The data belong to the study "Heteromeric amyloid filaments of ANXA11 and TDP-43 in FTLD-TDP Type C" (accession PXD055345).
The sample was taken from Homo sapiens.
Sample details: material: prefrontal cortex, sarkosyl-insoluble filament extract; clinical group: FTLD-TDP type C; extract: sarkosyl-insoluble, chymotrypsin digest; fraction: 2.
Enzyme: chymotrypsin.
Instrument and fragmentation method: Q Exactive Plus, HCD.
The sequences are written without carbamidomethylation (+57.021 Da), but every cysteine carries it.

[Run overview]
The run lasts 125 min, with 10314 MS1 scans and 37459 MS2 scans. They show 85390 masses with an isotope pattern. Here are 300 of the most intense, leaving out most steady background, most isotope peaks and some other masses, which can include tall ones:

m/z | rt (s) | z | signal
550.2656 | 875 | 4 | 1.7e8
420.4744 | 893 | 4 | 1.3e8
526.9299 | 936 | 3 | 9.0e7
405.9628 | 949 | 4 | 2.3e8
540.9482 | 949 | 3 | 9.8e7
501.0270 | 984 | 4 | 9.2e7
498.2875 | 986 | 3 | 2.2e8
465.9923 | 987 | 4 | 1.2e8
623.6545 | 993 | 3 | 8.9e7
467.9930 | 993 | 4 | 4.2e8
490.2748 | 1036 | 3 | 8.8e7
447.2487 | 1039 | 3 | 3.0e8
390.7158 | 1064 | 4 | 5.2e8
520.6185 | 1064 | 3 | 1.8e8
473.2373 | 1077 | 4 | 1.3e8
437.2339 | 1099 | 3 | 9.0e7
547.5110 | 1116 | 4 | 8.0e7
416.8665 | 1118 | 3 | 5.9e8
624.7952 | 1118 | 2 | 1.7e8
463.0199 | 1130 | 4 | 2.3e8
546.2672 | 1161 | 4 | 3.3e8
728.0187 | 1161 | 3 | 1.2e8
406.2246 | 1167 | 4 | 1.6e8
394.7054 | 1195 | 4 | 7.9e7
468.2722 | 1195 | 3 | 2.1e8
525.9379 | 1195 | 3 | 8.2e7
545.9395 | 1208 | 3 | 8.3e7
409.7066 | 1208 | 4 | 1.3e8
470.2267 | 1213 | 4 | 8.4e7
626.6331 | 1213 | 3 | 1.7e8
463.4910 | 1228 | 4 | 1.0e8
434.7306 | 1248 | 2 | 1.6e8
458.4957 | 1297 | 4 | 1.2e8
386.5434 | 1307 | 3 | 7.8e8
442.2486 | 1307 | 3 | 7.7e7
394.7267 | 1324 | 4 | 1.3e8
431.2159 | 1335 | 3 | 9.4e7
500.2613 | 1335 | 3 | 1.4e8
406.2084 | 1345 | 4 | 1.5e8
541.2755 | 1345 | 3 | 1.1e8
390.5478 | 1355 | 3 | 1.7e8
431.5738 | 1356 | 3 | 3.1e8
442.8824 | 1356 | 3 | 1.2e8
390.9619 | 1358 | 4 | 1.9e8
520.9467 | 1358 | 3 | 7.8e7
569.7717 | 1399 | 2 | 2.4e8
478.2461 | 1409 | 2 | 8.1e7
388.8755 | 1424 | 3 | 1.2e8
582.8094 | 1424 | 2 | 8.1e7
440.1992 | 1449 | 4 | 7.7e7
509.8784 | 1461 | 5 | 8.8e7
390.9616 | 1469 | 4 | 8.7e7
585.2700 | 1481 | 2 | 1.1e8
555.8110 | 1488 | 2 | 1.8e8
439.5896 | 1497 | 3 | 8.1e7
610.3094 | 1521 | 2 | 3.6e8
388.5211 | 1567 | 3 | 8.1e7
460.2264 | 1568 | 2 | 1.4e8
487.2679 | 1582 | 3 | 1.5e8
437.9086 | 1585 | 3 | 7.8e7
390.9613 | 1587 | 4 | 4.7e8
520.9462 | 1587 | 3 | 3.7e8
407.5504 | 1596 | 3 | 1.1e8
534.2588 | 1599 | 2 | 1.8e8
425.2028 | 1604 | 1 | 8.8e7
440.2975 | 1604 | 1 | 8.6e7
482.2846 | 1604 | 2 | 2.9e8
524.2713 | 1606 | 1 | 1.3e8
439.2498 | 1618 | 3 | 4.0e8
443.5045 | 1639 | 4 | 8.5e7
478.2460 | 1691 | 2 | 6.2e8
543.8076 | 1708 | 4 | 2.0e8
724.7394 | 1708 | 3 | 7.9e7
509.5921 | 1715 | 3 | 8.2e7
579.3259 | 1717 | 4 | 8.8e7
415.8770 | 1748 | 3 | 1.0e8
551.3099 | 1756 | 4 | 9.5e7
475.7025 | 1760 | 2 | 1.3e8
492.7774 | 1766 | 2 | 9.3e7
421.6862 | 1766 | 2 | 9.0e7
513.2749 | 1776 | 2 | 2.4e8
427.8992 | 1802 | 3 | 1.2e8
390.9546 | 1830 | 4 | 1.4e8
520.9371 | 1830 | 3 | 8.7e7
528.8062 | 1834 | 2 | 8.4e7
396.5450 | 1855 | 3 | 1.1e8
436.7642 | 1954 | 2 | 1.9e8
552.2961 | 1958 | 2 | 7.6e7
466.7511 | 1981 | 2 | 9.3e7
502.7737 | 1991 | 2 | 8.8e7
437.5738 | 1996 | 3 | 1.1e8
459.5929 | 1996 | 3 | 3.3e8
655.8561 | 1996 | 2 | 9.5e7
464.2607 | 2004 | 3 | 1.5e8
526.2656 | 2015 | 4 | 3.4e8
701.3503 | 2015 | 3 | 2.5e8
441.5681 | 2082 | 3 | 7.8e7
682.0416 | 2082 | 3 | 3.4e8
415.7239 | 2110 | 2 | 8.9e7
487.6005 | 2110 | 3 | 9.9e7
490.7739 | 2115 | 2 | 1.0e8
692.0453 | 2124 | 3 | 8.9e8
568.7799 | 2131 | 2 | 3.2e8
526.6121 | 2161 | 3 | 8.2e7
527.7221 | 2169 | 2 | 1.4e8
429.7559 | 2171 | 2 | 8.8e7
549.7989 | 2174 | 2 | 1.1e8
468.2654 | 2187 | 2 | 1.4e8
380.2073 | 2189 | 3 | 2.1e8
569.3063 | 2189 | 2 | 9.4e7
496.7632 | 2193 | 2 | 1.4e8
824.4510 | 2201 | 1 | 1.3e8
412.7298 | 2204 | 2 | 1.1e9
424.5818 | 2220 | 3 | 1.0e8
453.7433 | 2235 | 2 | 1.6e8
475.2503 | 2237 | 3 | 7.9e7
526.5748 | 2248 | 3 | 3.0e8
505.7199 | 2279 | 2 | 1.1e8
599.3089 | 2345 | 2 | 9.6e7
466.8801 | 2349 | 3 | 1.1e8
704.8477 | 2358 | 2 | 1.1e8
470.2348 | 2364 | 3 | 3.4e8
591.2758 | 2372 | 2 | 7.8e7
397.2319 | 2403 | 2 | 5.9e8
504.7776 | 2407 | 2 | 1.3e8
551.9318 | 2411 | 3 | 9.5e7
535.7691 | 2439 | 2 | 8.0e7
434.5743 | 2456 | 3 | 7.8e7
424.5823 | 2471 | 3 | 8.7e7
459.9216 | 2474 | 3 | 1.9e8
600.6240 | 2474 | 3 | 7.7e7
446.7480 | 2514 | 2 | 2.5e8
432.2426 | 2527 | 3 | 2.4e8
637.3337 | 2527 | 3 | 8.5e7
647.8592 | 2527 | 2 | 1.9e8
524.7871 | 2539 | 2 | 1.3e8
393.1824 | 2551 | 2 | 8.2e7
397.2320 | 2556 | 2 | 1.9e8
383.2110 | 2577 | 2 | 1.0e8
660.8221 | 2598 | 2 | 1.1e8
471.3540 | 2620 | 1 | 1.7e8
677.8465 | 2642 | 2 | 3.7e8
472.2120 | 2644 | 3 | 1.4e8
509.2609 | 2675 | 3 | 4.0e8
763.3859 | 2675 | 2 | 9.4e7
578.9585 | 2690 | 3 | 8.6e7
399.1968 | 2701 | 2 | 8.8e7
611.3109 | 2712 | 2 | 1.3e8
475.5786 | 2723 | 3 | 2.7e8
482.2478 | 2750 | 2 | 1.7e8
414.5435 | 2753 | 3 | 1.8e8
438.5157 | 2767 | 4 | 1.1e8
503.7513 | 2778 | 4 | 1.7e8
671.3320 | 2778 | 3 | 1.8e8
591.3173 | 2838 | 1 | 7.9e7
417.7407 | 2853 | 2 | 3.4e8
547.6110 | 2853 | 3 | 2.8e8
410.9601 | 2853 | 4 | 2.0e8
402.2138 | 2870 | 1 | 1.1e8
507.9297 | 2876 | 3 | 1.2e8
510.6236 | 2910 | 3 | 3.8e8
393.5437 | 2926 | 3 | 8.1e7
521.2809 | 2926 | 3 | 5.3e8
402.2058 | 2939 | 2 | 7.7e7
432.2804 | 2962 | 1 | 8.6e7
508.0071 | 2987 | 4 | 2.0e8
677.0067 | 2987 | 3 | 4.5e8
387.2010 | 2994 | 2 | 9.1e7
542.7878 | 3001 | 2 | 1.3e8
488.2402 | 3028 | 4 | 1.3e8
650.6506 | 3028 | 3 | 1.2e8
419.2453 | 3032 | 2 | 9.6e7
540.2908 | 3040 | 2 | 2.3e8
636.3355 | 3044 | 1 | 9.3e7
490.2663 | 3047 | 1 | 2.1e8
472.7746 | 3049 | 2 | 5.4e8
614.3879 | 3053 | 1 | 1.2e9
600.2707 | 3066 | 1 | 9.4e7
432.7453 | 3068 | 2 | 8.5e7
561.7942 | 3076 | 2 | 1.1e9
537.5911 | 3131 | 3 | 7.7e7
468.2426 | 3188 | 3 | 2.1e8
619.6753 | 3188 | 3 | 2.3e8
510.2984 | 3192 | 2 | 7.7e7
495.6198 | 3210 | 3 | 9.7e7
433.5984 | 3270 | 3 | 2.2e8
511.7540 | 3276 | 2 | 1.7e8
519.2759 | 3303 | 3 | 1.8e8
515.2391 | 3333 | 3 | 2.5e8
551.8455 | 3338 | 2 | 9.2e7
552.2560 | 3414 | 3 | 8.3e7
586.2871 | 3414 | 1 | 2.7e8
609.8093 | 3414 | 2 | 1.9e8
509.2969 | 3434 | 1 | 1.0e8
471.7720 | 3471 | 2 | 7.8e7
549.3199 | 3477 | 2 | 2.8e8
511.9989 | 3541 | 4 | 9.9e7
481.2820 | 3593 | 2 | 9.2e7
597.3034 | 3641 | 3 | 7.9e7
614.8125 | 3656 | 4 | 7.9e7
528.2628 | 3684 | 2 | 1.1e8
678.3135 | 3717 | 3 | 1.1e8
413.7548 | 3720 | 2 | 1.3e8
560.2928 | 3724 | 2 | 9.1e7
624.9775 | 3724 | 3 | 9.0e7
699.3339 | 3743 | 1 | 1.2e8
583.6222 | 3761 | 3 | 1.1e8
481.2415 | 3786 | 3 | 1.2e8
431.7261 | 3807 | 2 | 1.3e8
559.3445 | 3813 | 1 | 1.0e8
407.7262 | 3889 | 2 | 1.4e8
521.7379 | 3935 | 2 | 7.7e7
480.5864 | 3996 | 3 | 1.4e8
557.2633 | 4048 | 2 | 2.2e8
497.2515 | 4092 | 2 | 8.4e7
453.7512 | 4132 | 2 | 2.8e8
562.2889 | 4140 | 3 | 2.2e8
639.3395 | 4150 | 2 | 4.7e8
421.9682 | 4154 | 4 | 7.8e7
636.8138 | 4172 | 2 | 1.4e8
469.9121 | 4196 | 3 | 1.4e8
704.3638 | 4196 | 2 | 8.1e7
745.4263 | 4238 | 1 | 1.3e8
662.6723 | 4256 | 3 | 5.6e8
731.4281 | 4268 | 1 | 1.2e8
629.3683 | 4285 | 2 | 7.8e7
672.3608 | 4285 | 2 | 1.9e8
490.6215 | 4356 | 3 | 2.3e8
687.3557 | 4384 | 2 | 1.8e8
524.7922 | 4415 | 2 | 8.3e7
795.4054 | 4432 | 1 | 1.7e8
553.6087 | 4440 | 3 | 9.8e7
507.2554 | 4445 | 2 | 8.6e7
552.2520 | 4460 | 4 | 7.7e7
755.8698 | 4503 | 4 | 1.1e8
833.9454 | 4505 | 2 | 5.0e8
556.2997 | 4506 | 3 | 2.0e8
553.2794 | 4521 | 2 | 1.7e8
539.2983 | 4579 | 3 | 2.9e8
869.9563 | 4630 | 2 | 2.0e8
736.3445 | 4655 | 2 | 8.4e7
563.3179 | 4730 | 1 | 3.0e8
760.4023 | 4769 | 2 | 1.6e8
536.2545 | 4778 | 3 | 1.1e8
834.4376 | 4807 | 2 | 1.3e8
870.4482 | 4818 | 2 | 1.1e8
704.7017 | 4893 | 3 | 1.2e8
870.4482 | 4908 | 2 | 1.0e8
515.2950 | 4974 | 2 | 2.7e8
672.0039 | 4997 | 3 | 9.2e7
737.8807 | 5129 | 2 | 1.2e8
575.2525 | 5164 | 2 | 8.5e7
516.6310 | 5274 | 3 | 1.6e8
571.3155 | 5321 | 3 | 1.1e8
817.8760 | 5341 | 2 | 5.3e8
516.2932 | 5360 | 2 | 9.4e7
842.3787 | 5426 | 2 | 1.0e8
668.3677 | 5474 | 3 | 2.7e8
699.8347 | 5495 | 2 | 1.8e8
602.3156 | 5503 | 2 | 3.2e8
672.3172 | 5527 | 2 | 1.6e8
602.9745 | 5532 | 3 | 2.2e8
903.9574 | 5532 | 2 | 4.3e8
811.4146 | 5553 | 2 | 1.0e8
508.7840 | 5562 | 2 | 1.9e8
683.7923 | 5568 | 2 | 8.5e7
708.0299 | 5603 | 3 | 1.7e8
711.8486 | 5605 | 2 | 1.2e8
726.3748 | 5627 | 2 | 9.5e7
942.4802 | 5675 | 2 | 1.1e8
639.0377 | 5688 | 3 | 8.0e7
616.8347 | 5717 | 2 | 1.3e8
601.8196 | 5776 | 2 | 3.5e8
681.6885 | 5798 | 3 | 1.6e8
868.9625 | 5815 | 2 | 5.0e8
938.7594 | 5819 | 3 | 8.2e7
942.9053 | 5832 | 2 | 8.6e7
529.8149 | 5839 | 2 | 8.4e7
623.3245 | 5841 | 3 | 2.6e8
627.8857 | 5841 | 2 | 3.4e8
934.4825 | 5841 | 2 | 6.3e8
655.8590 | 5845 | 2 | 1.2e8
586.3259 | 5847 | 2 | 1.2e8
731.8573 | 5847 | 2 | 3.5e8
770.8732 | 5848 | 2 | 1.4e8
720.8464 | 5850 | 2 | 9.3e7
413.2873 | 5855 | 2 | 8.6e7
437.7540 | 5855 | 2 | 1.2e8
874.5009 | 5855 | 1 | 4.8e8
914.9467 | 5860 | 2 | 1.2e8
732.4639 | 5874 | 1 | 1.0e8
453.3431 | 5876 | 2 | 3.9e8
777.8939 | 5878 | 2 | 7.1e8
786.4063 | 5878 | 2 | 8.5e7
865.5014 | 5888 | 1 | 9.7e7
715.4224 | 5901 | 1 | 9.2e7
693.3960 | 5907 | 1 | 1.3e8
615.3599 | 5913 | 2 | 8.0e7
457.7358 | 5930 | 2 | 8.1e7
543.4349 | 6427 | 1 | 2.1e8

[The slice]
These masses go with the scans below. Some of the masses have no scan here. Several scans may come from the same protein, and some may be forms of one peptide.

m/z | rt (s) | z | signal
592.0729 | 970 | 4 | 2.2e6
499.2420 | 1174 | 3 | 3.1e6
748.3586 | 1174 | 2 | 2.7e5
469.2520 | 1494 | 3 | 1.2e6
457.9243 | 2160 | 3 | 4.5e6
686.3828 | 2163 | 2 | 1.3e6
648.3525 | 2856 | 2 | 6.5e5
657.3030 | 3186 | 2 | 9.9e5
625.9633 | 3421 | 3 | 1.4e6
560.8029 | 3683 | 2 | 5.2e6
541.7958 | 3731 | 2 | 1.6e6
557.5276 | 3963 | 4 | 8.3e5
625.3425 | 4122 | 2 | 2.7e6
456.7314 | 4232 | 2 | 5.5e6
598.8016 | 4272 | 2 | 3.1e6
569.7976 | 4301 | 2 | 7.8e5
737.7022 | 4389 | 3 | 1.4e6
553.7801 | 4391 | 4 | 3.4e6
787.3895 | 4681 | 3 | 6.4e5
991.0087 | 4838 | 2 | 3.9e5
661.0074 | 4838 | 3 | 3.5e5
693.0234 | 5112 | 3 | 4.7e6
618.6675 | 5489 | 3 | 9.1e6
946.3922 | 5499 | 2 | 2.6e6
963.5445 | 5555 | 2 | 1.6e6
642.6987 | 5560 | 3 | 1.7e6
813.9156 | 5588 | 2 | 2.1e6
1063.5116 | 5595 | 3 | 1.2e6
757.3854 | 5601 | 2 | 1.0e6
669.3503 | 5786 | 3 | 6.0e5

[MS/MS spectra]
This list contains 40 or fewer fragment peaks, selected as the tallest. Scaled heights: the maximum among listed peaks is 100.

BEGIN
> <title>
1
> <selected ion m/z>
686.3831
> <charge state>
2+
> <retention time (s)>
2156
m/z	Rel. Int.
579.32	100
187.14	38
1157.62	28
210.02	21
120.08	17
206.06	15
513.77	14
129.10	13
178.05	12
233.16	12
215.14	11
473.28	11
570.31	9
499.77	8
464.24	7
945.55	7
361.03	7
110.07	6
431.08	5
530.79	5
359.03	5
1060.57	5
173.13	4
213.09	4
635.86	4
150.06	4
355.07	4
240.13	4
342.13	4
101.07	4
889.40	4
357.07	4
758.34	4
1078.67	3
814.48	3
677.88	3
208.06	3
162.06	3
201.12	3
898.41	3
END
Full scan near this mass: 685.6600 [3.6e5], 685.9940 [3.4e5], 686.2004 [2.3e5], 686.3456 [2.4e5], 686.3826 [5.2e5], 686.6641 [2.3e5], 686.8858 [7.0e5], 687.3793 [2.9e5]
Possible sequences:
- TLPDGTKRSGQVL | 90%
Explained peaks: y11 2+ 579.32 | a2 187.14 | y11 1157.62 | b2 215.14 | y9 2+ 473.28 | y11-H2O 2+ 570.31 | y9 945.55 | y10 2+ 530.79 | y10 1060.57 | int. PD 213.09 | y12 2+ 635.86 | imm(Q) 101.07

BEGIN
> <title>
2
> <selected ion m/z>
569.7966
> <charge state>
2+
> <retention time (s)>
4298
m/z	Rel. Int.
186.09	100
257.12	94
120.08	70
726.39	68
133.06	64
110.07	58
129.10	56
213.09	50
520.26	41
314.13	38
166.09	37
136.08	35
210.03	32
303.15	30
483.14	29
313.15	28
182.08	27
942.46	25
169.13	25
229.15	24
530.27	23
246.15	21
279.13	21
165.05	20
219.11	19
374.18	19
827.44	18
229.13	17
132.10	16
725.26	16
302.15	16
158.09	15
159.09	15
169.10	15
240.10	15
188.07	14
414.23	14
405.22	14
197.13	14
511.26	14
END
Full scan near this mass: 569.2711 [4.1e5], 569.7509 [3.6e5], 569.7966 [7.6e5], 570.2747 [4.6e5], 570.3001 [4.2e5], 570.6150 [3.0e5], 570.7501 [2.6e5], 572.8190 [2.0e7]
Possible sequences:
- VPDTPVGVAHF | 99%
Explained peaks: imm(F) 120.08 | y7 726.39 | imm(H) 110.07 | y10 2+ 520.26 | int. PDT 314.13 | y1 166.09 | y2 303.15 | y9 942.46 | a2 169.13 | y5 530.27 | y3 374.18 | y8 827.44 | y8-H2O 2+ 405.22 | b2 197.13 | y10-H2O 2+ 511.26

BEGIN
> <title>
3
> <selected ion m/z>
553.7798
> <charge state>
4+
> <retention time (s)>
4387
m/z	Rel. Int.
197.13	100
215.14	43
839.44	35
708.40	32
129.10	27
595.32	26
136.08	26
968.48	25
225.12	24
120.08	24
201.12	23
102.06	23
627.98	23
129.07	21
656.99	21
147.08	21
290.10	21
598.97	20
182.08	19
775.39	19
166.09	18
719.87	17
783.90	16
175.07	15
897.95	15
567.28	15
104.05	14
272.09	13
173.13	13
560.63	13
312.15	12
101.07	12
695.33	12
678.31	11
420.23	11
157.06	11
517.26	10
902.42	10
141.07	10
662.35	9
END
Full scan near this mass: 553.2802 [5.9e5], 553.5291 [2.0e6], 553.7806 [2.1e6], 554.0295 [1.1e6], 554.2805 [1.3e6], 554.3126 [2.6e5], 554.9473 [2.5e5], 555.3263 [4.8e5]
Possible sequences:
- ELSSDLQDKQVEMLERKY selected as M+1 | 99%
Explained peaks: a2 215.14 | y6 839.44 | y5 708.40 | y4 595.32 | imm(Y) 136.08 | y7 968.48 | b2-H2O 225.12 | int. LS 201.12 | a1 102.06 | y15 3+ 627.98 | y16 3+ 656.99 | y2-NH3 2+ 147.08 | int. SSD 290.10 | y14 3+ 598.97 | y1 182.08 | y12-NH3 2+ 775.39 | y11 2+ 719.87 | y12 2+ 783.90 | int. SS 175.07 | y14 2+ 897.95 | imm(M) 104.05 | int. SSD-H2O 272.09 | int. LS-CO 173.13 | y13 3+ 560.63 | b3-H2O 312.15 | imm(Q) 101.07 | y6 2+ 420.23 | int. SS-H2O 157.06 | y10 2+ 662.35

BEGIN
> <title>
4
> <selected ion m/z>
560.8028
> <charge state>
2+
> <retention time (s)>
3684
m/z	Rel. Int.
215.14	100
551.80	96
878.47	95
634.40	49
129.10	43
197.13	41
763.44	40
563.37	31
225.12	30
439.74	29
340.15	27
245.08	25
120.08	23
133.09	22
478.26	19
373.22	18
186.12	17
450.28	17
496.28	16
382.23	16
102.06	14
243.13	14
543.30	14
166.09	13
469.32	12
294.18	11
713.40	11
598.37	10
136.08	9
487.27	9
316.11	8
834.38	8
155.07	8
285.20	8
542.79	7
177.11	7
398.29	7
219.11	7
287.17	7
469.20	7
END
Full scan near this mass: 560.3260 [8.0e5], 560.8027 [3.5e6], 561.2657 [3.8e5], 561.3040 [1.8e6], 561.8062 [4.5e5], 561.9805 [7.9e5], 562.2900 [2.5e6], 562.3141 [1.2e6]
Possible sequences:
- ELDEALRKF | 99%
Explained peaks: a2 215.14 | parent-H2O 2+ 551.80 | y7 878.47 | y5 634.40 | y6 763.44 | y4 563.37 | b2-H2O 225.12 | y7 2+ 439.74 | b3-H2O 340.15 | int. DE 245.08 | imm(F) 120.08 | b8 2+ 478.26 | y6-H2O 2+ 373.22 | y3 450.28 | y8 2+ 496.28 | y6 2+ 382.23 | a1 102.06 | b2 243.13 | y1 166.09 | int. ALRK 469.32 | y2 294.18 | y8-H2O 2+ 487.27 | int. DEA 316.11 | int. RK 285.20 | int. LRK 398.29 | b4-H2O 469.20

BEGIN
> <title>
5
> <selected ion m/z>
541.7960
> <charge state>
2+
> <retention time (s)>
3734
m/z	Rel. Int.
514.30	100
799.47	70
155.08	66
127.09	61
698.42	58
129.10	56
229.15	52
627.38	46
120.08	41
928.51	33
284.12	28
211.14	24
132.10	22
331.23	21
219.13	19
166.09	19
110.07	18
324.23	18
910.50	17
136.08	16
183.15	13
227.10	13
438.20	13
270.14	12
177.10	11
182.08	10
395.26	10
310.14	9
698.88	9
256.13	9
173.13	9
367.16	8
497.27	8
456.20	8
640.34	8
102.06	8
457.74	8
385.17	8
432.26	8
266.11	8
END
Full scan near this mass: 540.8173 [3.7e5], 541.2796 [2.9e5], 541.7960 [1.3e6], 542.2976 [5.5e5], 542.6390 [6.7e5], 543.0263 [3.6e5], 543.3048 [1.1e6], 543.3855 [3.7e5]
Possible sequences:
- GPETAIPREL | 99%
Explained peaks: y4 514.30 | y7 799.47 | b2 155.08 | a2 127.09 | y6 698.42 | y5 627.38 | y8 928.51 | b3 284.12 | int. IP 211.14 | y1 132.10 | y8-H2O 910.50 | int. IP-CO 183.15 | int. PE 227.10 | b5-H2O 438.20 | a3 256.13 | b4-H2O 367.16 | y4-NH3 497.27 | b5 456.20 | imm(E) 102.06 | b4 385.17 | b3-H2O 266.11

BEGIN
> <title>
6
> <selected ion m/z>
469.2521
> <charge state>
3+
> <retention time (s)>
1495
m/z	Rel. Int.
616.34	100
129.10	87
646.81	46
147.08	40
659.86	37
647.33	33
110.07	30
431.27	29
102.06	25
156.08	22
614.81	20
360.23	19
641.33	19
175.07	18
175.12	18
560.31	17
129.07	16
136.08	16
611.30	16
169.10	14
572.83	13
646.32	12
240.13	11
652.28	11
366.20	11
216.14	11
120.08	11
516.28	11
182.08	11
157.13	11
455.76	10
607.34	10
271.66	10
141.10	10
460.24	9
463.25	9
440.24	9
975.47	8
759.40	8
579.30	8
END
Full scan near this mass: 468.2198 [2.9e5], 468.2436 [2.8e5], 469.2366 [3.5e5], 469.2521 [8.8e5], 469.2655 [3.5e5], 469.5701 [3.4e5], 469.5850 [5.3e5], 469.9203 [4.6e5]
Possible sequences:
- SSSLRDLSEAGKR | 99%
Explained peaks: y11 2+ 616.34 | a2 147.08 | y12 2+ 659.86 | y4 431.27 | imm(E) 102.06 | y3 360.23 | b2 175.07 | y1 175.12 | y5 560.31 | int. AG 129.07 | y10 2+ 572.83 | b6 646.32 | y4 2+ 216.14 | y9 2+ 516.28 | y11-H2O 2+ 607.34 | y5-H2O 2+ 271.66 | parent-H2O 3+ 463.25 | y12 3+ 440.24 | b9 975.47 | b7 759.40

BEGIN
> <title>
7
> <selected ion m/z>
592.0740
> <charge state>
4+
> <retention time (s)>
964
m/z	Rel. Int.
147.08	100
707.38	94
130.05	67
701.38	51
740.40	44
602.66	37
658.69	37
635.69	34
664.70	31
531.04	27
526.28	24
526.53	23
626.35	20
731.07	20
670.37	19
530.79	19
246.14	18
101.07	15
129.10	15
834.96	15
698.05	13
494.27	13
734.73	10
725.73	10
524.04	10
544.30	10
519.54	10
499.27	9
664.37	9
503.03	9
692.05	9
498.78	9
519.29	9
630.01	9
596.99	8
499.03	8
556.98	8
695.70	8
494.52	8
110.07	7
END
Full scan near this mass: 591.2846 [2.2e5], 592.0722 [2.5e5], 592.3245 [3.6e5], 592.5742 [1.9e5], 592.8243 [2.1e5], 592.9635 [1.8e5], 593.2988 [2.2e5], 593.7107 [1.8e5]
Possible sequences:
- ERIRKRELKTNEDHVSQVQ | 85%
Explained peaks: y1 147.08 | b17 3+ 707.38 | y1-NH3 130.05 | b18 3+ 740.40 | b14 3+ 602.66 | b15 3+ 635.69 | b16 3+ 664.70 | y2 246.14 | imm(Q) 101.07 | b13 2+ 834.96 | b13 3+ 556.98 | imm(H) 110.07

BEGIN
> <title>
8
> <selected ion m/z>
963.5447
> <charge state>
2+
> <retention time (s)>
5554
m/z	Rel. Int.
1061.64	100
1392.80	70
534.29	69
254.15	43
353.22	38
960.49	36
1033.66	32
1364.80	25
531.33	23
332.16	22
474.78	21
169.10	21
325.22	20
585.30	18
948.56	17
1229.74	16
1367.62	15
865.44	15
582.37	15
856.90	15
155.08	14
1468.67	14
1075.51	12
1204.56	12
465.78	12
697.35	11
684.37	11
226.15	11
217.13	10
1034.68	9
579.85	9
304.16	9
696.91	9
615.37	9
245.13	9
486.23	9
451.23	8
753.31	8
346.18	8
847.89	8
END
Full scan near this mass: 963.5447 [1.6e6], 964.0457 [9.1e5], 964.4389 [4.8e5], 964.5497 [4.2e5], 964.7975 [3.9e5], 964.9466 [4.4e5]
Possible sequences:
- GAVR(me2)AVPPTAIPAYPGVVY | 35%
Explained peaks: b11 1061.64 | b14 1392.80 | y5 534.29 | int. PGV 254.15 | int. AIPA 353.22 | a14 1364.80 | b11 2+ 531.33 | int. PAY 332.16 | b10 2+ 474.78 | int. PA 169.10 | int. PAYPGV 585.30 | b10 948.56 | b13 1229.74 | y8 865.44 | b6 582.37 | int. PG 155.08 | b10-H2O 2+ 465.78 | b12 2+ 579.85 | b14 2+ 696.91 | b13 2+ 615.37 | int. PAYPG 486.23

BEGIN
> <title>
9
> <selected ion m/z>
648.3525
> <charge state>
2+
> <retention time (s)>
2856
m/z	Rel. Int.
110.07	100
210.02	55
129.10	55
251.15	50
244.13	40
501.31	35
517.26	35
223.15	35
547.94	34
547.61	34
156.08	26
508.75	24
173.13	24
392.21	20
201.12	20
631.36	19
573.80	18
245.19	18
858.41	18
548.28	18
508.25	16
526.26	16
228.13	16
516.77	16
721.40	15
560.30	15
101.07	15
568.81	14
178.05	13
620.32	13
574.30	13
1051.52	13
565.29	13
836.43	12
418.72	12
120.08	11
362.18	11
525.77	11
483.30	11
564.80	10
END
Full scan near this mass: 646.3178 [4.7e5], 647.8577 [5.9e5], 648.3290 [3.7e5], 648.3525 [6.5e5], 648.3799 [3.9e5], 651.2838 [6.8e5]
Possible sequences: not identified

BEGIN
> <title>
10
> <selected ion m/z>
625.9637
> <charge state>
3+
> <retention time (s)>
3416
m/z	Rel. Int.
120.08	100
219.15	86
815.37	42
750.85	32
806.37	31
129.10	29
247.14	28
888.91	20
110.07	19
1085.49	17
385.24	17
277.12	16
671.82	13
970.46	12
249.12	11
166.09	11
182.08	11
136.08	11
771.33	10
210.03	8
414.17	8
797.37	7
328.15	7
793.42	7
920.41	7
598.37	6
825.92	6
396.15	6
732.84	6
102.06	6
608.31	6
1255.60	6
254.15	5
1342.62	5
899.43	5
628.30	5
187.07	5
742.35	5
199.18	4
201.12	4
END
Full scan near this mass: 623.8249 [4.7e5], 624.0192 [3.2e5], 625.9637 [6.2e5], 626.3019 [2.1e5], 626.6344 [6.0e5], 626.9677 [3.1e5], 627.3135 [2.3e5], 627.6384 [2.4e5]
Possible sequences:
- VFEGTSGIDAKKTSCEF | 99%
Explained peaks: imm(F) 120.08 | a2 219.15 | y15 2+ 815.37 | y14 2+ 750.85 | y15-H2O 2+ 806.37 | b2 247.14 | y16 2+ 888.91 | y9 1085.49 | y2-H2O 277.12 | y12 2+ 671.82 | y8 970.46 | y1 166.09 | y6 771.33 | imm(E) 102.06 | y11 1255.60 | y12 1342.62 | y7 899.43 | y11 2+ 628.30 | int. EG 187.07

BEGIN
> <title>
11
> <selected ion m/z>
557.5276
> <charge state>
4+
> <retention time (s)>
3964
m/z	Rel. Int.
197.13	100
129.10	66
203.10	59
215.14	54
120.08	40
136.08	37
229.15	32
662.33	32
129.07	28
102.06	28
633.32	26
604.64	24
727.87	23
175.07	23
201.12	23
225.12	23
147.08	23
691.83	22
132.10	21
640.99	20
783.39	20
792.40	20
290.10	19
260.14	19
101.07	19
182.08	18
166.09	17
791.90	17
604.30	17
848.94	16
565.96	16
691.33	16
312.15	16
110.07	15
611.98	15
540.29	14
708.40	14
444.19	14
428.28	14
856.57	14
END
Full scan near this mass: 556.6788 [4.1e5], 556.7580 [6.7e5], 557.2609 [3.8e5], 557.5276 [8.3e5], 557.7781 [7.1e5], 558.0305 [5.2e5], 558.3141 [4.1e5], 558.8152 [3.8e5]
Possible sequences:
- ELSSDLQDKQVEM(ox)LERKY | 90%
Explained peaks: a2 215.14 | imm(Y) 136.08 | y16 3+ 662.33 | a1 102.06 | y15 3+ 633.32 | y14 3+ M+1 604.64 | y11 2+ 727.87 | b2-H2O 225.12 | y2-NH3 2+ 147.08 | y12-NH3 2+ 783.39 | y12 2+ M+1 792.40 | int. SSD 290.10 | imm(Q) 101.07 | y1 182.08 | y12 2+ 791.90 | y14 3+ 604.30 | y13 3+ 565.96 | b3-H2O 312.15 | y5 708.40

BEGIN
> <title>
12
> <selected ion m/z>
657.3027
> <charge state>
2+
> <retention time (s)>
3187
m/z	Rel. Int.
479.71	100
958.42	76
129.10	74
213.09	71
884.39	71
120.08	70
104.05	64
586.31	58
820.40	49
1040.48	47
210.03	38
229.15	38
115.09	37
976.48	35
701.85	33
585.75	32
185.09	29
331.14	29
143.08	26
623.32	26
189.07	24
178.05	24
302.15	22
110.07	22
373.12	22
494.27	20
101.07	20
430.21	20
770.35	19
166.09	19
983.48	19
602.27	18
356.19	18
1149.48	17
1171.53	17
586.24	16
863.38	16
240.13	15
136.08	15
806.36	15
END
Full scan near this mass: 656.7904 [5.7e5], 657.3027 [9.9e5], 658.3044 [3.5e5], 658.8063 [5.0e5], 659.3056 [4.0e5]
Possible sequences:
- AAMGVNM(ox)ETARF | 99%
Explained peaks: y7 884.39 | imm(F) 120.08 | imm(M) 104.05 | y7-CH4SO 820.40 | y9 1040.48 | a2 115.09 | y9-CH4SO 976.48 | b4 331.14 | b2 143.08 | y5 623.32 | y4 494.27 | b5 430.21 | y6 770.35 | y1 166.09 | y10 1171.53

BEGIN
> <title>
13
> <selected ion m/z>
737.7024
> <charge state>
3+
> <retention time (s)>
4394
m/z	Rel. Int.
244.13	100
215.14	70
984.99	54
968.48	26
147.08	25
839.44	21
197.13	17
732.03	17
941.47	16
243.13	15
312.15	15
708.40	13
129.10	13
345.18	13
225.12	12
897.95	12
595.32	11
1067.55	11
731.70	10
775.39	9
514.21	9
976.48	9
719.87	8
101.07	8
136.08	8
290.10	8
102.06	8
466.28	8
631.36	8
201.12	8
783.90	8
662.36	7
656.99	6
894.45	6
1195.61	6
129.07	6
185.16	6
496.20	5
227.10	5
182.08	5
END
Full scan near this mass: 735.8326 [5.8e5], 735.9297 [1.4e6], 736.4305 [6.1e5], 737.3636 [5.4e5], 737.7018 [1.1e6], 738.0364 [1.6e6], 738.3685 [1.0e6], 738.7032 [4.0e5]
Against scan 11, the neutral mass is about 16.00 Da lighter. The peaks in common include that scan's y1 and y5. Moved by the same mass, divided by the ion's charge: that scan's y11 2+ to 719.87, y12 2+ to 783.90, y16 3+ to 656.99.
Possible sequences:
- ELSSDLQDKQVEMLERKY | 99%
Explained peaks: int. DK 244.13 | a2 215.14 | y16 2+ 984.99 | y7 968.48 | y2-NH3 2+ 147.08 | y6 839.44 | parent-NH3 3+ 732.03 | y15 2+ 941.47 | b2 243.13 | b3-H2O 312.15 | y5 708.40 | b2-H2O 225.12 | y14 2+ 897.95 | y4 595.32 | y8 1067.55 | parent-H2O 3+ 731.70 | y12-NH3 2+ 775.39 | b5-H2O 514.21 | y16-NH3 2+ 976.48 | y11 2+ 719.87 | imm(Q) 101.07 | imm(Y) 136.08 | int. SSD 290.10 | a1 102.06 | y3 466.28 | int. LS 201.12 | y12 2+ 783.90 | y10 2+ 662.36 | y16 3+ 656.99 | y9 1195.61 | y1 182.08

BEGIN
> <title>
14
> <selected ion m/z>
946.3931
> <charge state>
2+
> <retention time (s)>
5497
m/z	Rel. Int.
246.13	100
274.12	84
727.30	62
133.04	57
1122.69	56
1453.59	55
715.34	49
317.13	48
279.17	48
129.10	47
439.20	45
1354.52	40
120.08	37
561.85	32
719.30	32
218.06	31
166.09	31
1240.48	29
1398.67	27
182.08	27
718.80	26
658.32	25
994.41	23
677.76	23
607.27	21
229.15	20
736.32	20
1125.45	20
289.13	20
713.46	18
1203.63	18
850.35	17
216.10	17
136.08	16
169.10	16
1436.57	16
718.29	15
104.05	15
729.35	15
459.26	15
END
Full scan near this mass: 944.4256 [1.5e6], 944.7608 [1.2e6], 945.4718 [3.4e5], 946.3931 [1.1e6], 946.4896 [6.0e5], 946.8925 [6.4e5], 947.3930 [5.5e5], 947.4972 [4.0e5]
Possible sequences:
- KSDFEENGSMDNVCLF | 99%
Explained peaks: int. CL-CO 246.13 | int. CL 274.12 | b13 2+ 727.30 | imm(C(cam)) 133.04 | b13 1453.59 | y2 279.17 | y3 439.20 | b12 1354.52 | imm(F) 120.08 | y1 166.09 | b11 1240.48 | b9 994.41 | b12 2+ 677.76 | b5 607.27 | b6 736.32 | b10 1125.45 | b7 850.35 | b13-NH3 1436.57 | b13-H2O 2+ 718.29 | imm(M) 104.05

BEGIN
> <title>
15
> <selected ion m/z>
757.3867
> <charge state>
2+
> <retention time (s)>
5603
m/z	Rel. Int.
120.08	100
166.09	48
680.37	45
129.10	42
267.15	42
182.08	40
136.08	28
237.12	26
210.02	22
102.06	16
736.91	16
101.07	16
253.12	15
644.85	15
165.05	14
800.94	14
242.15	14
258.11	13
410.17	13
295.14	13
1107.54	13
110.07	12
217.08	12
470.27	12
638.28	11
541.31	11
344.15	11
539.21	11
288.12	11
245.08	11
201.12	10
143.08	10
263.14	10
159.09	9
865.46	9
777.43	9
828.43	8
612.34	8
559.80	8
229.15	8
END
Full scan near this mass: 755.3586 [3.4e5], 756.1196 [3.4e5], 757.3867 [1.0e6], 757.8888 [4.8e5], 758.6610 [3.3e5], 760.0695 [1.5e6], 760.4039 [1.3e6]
Possible sequences:
- FFDEVVKQNVAAF | 99%
Explained peaks: imm(F) 120.08 | y1 166.09 | a2 267.15 | y2 237.12 | imm(E) 102.06 | imm(Q) 101.07 | int. VAA 242.15 | b3 410.17 | b2 295.14 | b9 1107.54 | int. VKQN 470.27 | b5 638.28 | int. DEV 344.15 | b4 539.21 | b7 865.46 | y7 777.43

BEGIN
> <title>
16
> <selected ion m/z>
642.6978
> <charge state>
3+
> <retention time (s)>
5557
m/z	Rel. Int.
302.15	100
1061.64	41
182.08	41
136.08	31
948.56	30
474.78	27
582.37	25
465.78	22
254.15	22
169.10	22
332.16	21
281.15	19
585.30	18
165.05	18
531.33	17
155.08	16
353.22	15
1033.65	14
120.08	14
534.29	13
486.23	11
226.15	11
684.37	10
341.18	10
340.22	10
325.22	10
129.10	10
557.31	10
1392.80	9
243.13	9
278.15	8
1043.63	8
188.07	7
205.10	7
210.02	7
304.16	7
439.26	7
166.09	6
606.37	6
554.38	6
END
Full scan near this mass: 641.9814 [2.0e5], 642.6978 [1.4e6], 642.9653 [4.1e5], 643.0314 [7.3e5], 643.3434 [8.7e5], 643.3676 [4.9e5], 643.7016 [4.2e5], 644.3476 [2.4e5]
Possible sequences:
- GAVR(me2)AVPPTAIPAYPGVVY | 35%
Explained peaks: b11 1061.64 | y1 182.08 | imm(Y) 136.08 | b10 948.56 | b10 2+ 474.78 | b6 582.37 | b10-H2O 2+ 465.78 | int. PGV 254.15 | int. PA 169.10 | int. PAY 332.16 | y2 281.15 | int. PAYPGV 585.30 | b11 2+ 531.33 | int. PG 155.08 | int. AIPA 353.22 | a11 1033.65 | y5 534.29 | int. PAYPG 486.23 | b7 2+ 340.22 | b14 1392.80 | b11-H2O 1043.63 | b9 2+ 439.26 | b13-H2O 2+ 606.37 | a6 554.38

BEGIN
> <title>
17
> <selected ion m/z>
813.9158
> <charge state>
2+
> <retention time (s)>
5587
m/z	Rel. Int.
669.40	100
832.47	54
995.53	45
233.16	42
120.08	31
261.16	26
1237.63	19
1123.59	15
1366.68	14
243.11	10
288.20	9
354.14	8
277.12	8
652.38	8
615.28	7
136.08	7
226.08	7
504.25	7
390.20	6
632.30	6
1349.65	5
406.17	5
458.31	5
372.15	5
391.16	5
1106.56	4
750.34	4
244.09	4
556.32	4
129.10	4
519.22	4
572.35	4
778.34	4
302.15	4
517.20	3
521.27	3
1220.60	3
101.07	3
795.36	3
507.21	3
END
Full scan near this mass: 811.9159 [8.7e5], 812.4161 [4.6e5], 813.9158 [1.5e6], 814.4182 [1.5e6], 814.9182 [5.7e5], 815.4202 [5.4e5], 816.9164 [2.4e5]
Possible sequences:
- LFENQYYPNGIRL | 99%
Explained peaks: y6 669.40 | y7 832.47 | y8 995.53 | a2 233.16 | imm(F) 120.08 | b2 261.16 | y10 1237.63 | y9 1123.59 | y11 1366.68 | int. NQ 243.11 | y2 288.20 | int. ENQ-H2O 354.14 | int. FE 277.12 | y6-NH3 652.38 | b5-NH3 615.28 | imm(Y) 136.08 | int. EN-H2O 226.08 | b4 504.25 | b3 390.20 | b5 632.30 | y11-NH3 1349.65 | int. NQY 406.17 | y4 458.31 | int. ENQ 372.15 | int. FEN 391.16 | y9-NH3 1106.56 | int. EN 244.09 | int. FENQ 519.22 | y5 572.35 | b6-NH3 778.34 | y10-NH3 1220.60 | imm(Q) 101.07 | b6 795.36

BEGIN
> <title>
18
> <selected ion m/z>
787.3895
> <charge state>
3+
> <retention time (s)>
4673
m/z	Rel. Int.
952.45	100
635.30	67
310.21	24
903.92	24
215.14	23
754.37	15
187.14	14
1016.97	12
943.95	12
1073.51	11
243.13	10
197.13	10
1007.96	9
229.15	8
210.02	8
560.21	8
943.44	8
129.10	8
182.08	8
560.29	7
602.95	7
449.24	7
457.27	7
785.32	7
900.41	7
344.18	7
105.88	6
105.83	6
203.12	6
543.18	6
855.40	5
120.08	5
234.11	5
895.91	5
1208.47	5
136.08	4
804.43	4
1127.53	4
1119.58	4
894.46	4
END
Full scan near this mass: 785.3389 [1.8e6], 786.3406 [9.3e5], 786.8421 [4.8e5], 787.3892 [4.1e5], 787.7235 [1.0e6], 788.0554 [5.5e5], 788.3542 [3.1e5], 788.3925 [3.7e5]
Possible sequences:
- LTIEPPSDSSVDLSDRSERGSL | 90%
Explained peaks: y18 2+ 952.45 | b3-H2O 310.21 | y17 2+ 903.92 | b2 215.14 | y14 2+ 754.37 | a2 187.14 | y19 2+ 1016.97 | y18-NH3 2+ 943.95 | y20 2+ 1073.51 | int. IE 243.13 | b2-H2O 197.13 | y19-H2O 2+ 1007.96 | y18-H2O 2+ 943.44 | y10 2+ 560.29 | b4 457.27 | int. TIE 344.18 | y16 2+ 855.40 | y7 804.43 | y10 1119.58

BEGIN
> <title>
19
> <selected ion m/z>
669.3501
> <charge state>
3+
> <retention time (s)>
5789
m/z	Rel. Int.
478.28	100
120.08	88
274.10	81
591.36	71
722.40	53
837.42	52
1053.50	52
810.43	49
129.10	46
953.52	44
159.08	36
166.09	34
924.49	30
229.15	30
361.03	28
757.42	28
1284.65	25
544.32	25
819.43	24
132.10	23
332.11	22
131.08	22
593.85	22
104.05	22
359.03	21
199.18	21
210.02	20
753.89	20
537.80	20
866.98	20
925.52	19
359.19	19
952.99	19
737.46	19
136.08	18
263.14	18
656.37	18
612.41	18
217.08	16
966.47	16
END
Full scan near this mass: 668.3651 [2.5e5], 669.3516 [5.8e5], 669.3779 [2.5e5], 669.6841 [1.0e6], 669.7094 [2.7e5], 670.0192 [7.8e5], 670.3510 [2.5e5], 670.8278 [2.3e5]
Possible sequences:
- TGDILRTPVSEDMLGRVF | 99%
Explained peaks: y4 478.28 | imm(F) 120.08 | b3 274.10 | y5 591.36 | y6 722.40 | y7 837.42 | y9 1053.50 | y14 2+ 810.43 | b2 159.08 | y1 166.09 | y16 2+ 924.49 | b7 757.42 | b12 1284.65 | int. SED 332.11 | a2 131.08 | imm(M) 104.05 | y13 2+ 753.89 | y15 2+ 866.98 | y17 2+ 952.99 | b6 656.37 | int. SE 217.08 | y8 966.47

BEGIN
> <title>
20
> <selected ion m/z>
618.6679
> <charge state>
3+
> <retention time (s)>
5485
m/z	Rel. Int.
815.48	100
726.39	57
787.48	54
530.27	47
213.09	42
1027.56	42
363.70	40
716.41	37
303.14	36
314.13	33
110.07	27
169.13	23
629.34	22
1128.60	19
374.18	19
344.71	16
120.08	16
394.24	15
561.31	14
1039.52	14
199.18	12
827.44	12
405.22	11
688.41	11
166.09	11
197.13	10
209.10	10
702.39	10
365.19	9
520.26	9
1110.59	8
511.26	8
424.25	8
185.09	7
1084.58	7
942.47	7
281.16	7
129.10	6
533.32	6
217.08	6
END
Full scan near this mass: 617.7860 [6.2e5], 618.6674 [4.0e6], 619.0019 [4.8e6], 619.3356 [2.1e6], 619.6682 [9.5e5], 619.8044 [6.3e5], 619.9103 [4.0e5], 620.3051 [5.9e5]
Against scan 2, this peptide measures about 715.40 Da heavier. The peaks in common include that scan's y1, y2, y3, y5, y7, y8, y9 and y10 2+.
Possible sequences:
- LIERGFVPDTPVGVAHF | 99%
Explained peaks: b7 815.48 | y7 726.39 | a7 787.48 | y5 530.27 | int. PD 213.09 | b9 1027.56 | y7 2+ 363.70 | b6 716.41 | y2 303.14 | int. PDT 314.13 | imm(H) 110.07 | int. VP-CO 169.13 | y6 629.34 | b10 1128.60 | y3 374.18 | imm(F) 120.08 | int. PVGVAH 561.31 | y10 1039.52 | a2 199.18 | y8 827.44 | y8-H2O 2+ 405.22 | a6 688.41 | y1 166.09 | int. VP 197.13 | int. AH 209.10 | int. GVAH 365.19 | y10 2+ 520.26 | b10-H2O 1110.59 | y10-H2O 2+ 511.26 | int. PVGVA 424.25 | int. PD-CO 185.09 | y9 942.47 | int. DT 217.08

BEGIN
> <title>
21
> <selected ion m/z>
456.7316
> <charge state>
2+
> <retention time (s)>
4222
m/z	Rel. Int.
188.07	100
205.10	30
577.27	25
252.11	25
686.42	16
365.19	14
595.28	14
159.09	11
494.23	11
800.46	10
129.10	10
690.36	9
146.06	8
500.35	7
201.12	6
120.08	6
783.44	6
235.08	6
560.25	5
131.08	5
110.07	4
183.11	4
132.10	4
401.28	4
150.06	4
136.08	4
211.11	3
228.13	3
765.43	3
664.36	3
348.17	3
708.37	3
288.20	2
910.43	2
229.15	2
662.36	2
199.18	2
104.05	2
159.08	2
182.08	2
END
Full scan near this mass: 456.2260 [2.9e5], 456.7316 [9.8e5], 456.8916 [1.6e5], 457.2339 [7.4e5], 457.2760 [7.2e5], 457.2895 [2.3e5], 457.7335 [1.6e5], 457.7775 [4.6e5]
Possible sequences:
- NHLETIW | 90%
Explained peaks: y1 205.10 | b5-H2O 577.27 | b2 252.11 | b3 365.19 | b5 595.28 | imm(W) 159.09 | b4 494.23 | b6-H2O 690.36 | b2-NH3 235.08 | imm(H) 110.07 | b3-NH3 348.17 | b6 708.37

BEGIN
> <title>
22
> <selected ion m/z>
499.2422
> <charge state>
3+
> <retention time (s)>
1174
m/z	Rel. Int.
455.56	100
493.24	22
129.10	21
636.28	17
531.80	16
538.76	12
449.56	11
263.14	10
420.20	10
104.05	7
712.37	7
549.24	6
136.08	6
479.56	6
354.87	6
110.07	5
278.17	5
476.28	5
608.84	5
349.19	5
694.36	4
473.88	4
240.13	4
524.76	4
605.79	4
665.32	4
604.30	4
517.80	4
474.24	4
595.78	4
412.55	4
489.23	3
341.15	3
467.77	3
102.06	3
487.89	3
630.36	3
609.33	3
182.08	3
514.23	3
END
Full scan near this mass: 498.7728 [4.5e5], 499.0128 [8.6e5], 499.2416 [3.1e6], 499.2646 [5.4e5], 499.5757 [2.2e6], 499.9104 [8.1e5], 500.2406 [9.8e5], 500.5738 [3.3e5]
Possible sequences:
- ERLRSSMSENRM | 99%
Explained peaks: parent-H2O 3+ 493.24 | y5 636.28 | b9 2+ 538.76 | y3 420.20 | imm(M) 104.05 | b6-NH3 712.37 | y4 549.24 | b4 2+ 278.17 | y10 2+ 605.79 | b11-NH3 2+ 665.32 | b8 2+ 474.24 | b10 2+ 595.78 | a1 102.06

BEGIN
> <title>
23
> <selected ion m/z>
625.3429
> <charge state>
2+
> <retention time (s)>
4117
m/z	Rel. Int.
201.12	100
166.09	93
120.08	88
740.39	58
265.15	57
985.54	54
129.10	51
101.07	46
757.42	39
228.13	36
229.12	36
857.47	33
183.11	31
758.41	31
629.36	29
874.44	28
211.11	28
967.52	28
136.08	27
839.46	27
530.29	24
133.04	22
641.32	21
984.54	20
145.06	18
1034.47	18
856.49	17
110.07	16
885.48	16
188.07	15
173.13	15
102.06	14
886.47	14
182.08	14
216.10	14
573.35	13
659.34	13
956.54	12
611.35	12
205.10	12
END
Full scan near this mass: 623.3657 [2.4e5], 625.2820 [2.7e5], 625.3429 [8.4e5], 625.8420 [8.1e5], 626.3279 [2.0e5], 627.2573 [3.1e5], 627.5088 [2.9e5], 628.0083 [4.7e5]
Possible sequences:
- EVSGSKAVVQVF | 99%
Explained peaks: a2 201.12 | y1 166.09 | imm(F) 120.08 | b8-H2O 740.39 | y2 265.15 | b10 985.54 | imm(Q) 101.07 | int. VQ 228.13 | b2 229.12 | b9 857.47 | b8 758.41 | b2-H2O 211.11 | b10-H2O 967.52 | b9-H2O 839.46 | b7-H2O 641.32 | int. SG 145.06 | a1 102.06 | b7 659.34

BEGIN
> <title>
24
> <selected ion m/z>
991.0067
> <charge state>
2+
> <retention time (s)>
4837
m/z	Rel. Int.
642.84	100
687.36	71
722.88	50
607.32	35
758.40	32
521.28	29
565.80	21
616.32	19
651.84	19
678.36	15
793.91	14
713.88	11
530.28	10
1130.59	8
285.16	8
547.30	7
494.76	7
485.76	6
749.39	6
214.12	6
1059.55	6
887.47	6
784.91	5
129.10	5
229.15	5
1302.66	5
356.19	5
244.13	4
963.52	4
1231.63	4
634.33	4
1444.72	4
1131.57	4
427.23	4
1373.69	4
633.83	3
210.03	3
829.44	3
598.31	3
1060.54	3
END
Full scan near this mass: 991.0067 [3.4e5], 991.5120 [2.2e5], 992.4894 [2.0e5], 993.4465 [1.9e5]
Possible sequences:
- R(me2)YAQPATATAATAAAAAAAAY | 85%
Explained peaks: b13-H2O 2+ 642.84 | b14 2+ 687.36 | b15 2+ 722.88 | b12-H2O 2+ 607.32 | b16 2+ 758.40 | b10-H2O 2+ 521.28 | b11 2+ 565.80 | b12 2+ 616.32 | b13 2+ 651.84 | b14-H2O 2+ 678.36 | b17 2+ 793.91 | b15-H2O 2+ 713.88 | b10 2+ 530.28 | b11 1130.59 | int. AAAA 285.16 | b4 547.30 | b16-H2O 2+ 749.39 | int. AAA 214.12 | b10 1059.55 | b8 887.47 | b17-H2O 2+ 784.91 | int. ATA 244.13 | b18 2+ 829.44

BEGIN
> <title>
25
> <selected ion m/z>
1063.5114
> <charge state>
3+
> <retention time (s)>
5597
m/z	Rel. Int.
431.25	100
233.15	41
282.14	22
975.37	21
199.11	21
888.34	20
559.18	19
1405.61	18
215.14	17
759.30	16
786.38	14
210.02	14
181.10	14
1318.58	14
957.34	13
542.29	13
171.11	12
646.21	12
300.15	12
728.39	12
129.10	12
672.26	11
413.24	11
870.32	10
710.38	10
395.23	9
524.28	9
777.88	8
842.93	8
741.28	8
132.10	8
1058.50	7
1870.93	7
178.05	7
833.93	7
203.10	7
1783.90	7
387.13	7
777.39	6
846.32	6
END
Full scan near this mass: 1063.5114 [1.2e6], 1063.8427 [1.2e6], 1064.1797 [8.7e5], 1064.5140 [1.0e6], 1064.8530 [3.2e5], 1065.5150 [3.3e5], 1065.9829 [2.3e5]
Possible sequences:
- EGKQVSVTNDGSQLGALVSPECGDLSEPTTL | 90%
Explained peaks: y4 431.25 | y2 233.15 | int. PTT-H2O 282.14 | int. PT 199.11 | int. PECGD 559.18 | y13 1405.61 | y2-H2O 215.14 | b16 2+ 786.38 | int. PT-H2O 181.10 | y12 1318.58 | b5 542.29 | int. LG 171.11 | int. PTT 300.15 | b7 728.39 | int. PECGDL 672.26 | y4-H2O 413.24 | b7-H2O 710.38 | b5-H2O 524.28 | b17 2+ 842.93 | y1 132.10 | b10 1058.50 | b19 1870.93 | b17-H2O 2+ 833.93 | int. TT 203.10 | b18 1783.90 | int. PEC 387.13

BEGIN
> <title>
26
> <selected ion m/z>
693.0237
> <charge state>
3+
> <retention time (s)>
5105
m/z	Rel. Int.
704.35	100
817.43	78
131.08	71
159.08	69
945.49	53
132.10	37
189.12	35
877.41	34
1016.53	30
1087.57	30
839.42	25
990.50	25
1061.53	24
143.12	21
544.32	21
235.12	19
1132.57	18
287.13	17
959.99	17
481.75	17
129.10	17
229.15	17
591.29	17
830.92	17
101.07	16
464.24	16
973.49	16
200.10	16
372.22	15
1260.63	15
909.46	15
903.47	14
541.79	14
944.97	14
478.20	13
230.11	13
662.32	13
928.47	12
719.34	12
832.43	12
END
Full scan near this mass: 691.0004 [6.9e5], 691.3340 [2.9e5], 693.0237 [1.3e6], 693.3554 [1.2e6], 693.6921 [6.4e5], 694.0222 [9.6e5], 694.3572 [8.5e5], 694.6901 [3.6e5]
Possible sequences:
- SAAGLPHNEIAAQICRQAGL | 99%
Explained peaks: y6 704.35 | y7 817.43 | a2 131.08 | b2 159.08 | y8 945.49 | y1 132.10 | y2 189.12 | b9 877.41 | y9 1016.53 | y10 1087.57 | y15 2+ 839.42 | b10 990.50 | b11 1061.53 | y5 544.32 | int. PH 235.12 | b12 1132.57 | b4 287.13 | y18 2+ 959.99 | int. PHNEI 591.29 | y15-NH3 2+ 830.92 | imm(Q) 101.07 | b19 2+ 973.49 | int. AQ 200.10 | b13 1260.63 | b17 2+ 909.46 | b18 2+ 944.97 | int. PHNE 478.20 | b3 230.11 | int. PHNEIA 662.32 | y8-NH3 928.47

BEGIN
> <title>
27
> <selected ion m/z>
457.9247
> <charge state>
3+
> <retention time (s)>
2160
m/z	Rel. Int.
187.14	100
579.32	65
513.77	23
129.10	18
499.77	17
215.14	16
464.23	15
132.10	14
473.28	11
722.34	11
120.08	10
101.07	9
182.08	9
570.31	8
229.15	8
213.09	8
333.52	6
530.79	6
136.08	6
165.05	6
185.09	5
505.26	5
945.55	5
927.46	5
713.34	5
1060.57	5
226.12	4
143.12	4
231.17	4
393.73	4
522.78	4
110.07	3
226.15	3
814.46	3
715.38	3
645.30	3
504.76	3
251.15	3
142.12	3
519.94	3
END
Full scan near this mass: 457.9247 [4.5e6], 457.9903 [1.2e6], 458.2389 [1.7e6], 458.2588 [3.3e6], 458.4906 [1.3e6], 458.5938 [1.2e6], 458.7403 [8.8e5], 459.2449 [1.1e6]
Same neutral mass as scan 1, at another charge and at about the same time. The peaks in common include scan 1's b2, y9, y9 2+, y10, y10 2+ and y11 2+.
Possible sequences:
- TLPDGTKRSGQVL | 90%
Explained peaks: a2 187.14 | y11 2+ 579.32 | b2 215.14 | y1 132.10 | y9 2+ 473.28 | imm(Q) 101.07 | y11-H2O 2+ 570.31 | int. PD 213.09 | y10 2+ 530.79 | int. PD-CO 185.09 | y9 945.55 | y10 1060.57 | y2 231.17

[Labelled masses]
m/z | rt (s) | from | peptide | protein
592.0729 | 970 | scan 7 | ERIRKRELKTNEDHVSQVQ | IQSEC1
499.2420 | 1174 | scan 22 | ERLRSSMSENRM | IQSEC1
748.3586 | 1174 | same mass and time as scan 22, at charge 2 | ERLRSSMSENRM | IQSEC1
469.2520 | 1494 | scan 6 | SSSLRDLSEAGKR | IQSEC1
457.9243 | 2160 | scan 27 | TLPDGTKRSGQVL | ATP6V1B2
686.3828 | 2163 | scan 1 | TLPDGTKRSGQVL | ATP6V1B2
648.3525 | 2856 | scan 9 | unassigned | -
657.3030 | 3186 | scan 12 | AAMGVNM(ox)ETARF | ATP6V1B2 (or a close relative)
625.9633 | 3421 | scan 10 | VFEGTSGIDAKKTSCEF | ATP6V1B2
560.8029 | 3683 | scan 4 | ELDEALRKF | IQSEC1 (or a close relative)
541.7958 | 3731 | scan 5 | GPETAIPREL | COQ10A
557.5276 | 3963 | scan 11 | ELSSDLQDKQVEM(ox)LERKY | IQSEC1
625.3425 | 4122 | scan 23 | EVSGSKAVVQVF | ATP6V1B2
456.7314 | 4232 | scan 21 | NHLETIW | COQ10A (or a close relative)
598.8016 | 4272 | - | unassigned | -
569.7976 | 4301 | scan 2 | VPDTPVGVAHF | IQSEC1
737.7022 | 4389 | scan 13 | ELSSDLQDKQVEMLERKY | IQSEC1
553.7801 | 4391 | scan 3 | ELSSDLQDKQVEMLERKY selected as M+1 | IQSEC1
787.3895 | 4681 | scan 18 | LTIEPPSDSSVDLSDRSERGSL | IQSEC1
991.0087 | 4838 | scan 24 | R(me2)YAQPATATAATAAAAAAAAY | RBFOX2
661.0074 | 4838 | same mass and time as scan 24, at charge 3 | R(me2)YAQPATATAATAAAAAAAAY | RBFOX2
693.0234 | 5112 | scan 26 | SAAGLPHNEIAAQICRQAGL | ATP6V1B2 (or a close relative)
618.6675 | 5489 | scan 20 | LIERGFVPDTPVGVAHF | IQSEC1
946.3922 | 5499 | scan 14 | KSDFEENGSMDNVCLF | ATP6V1B2
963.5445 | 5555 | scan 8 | GAVR(me2)AVPPTAIPAYPGVVY (only a guess) | RBFOX2, if the peptide is right
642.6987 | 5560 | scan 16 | GAVR(me2)AVPPTAIPAYPGVVY (only a guess) | RBFOX2, if the peptide is right
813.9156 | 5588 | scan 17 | LFENQYYPNGIRL | IQSEC1
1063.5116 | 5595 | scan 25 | EGKQVSVTNDGSQLGALVSPECGDLSEPTTL | IQSEC1
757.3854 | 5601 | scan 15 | FFDEVVKQNVAAF | COQ10A
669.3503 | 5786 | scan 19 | TGDILRTPVSEDMLGRVF | ATP6V1B2 (or a close relative)

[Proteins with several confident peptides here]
- Scans 1, 10, 12, 14, 19, 23, 26 and 27: 7 peptides of V-type proton ATPase subunit B, brain isoform (ATP6V1B2, P21281). These scans cover residues 75-132, 193-212, 232-243 and 245-260 of its 511 residues. 3 of the peptides could also come from a close relative.
- Scans 2, 3, 4, 6, 7, 11, 13, 17, 18, 20, 22 and 25: 10 peptides of IQ motif and SEC7 domain-containing protein 1 (IQSEC1, Q6DN90). These scans cover residues 111-128, 155-166, 193-223, 380-401, 546-562, 603-611, 705-723, 815-827 and 923-935 of its 963 residues. 1 of the peptides could also come from a close relative.
- Scans 5, 15 and 21: 3 peptides of Coenzyme Q-binding protein COQ10 homolog A, mitochondrial (COQ10A, Q96MF6). These scans cover residues 168-174, 209-221 and 230-239 of its 247 residues. 1 of the peptides could also come from a close relative.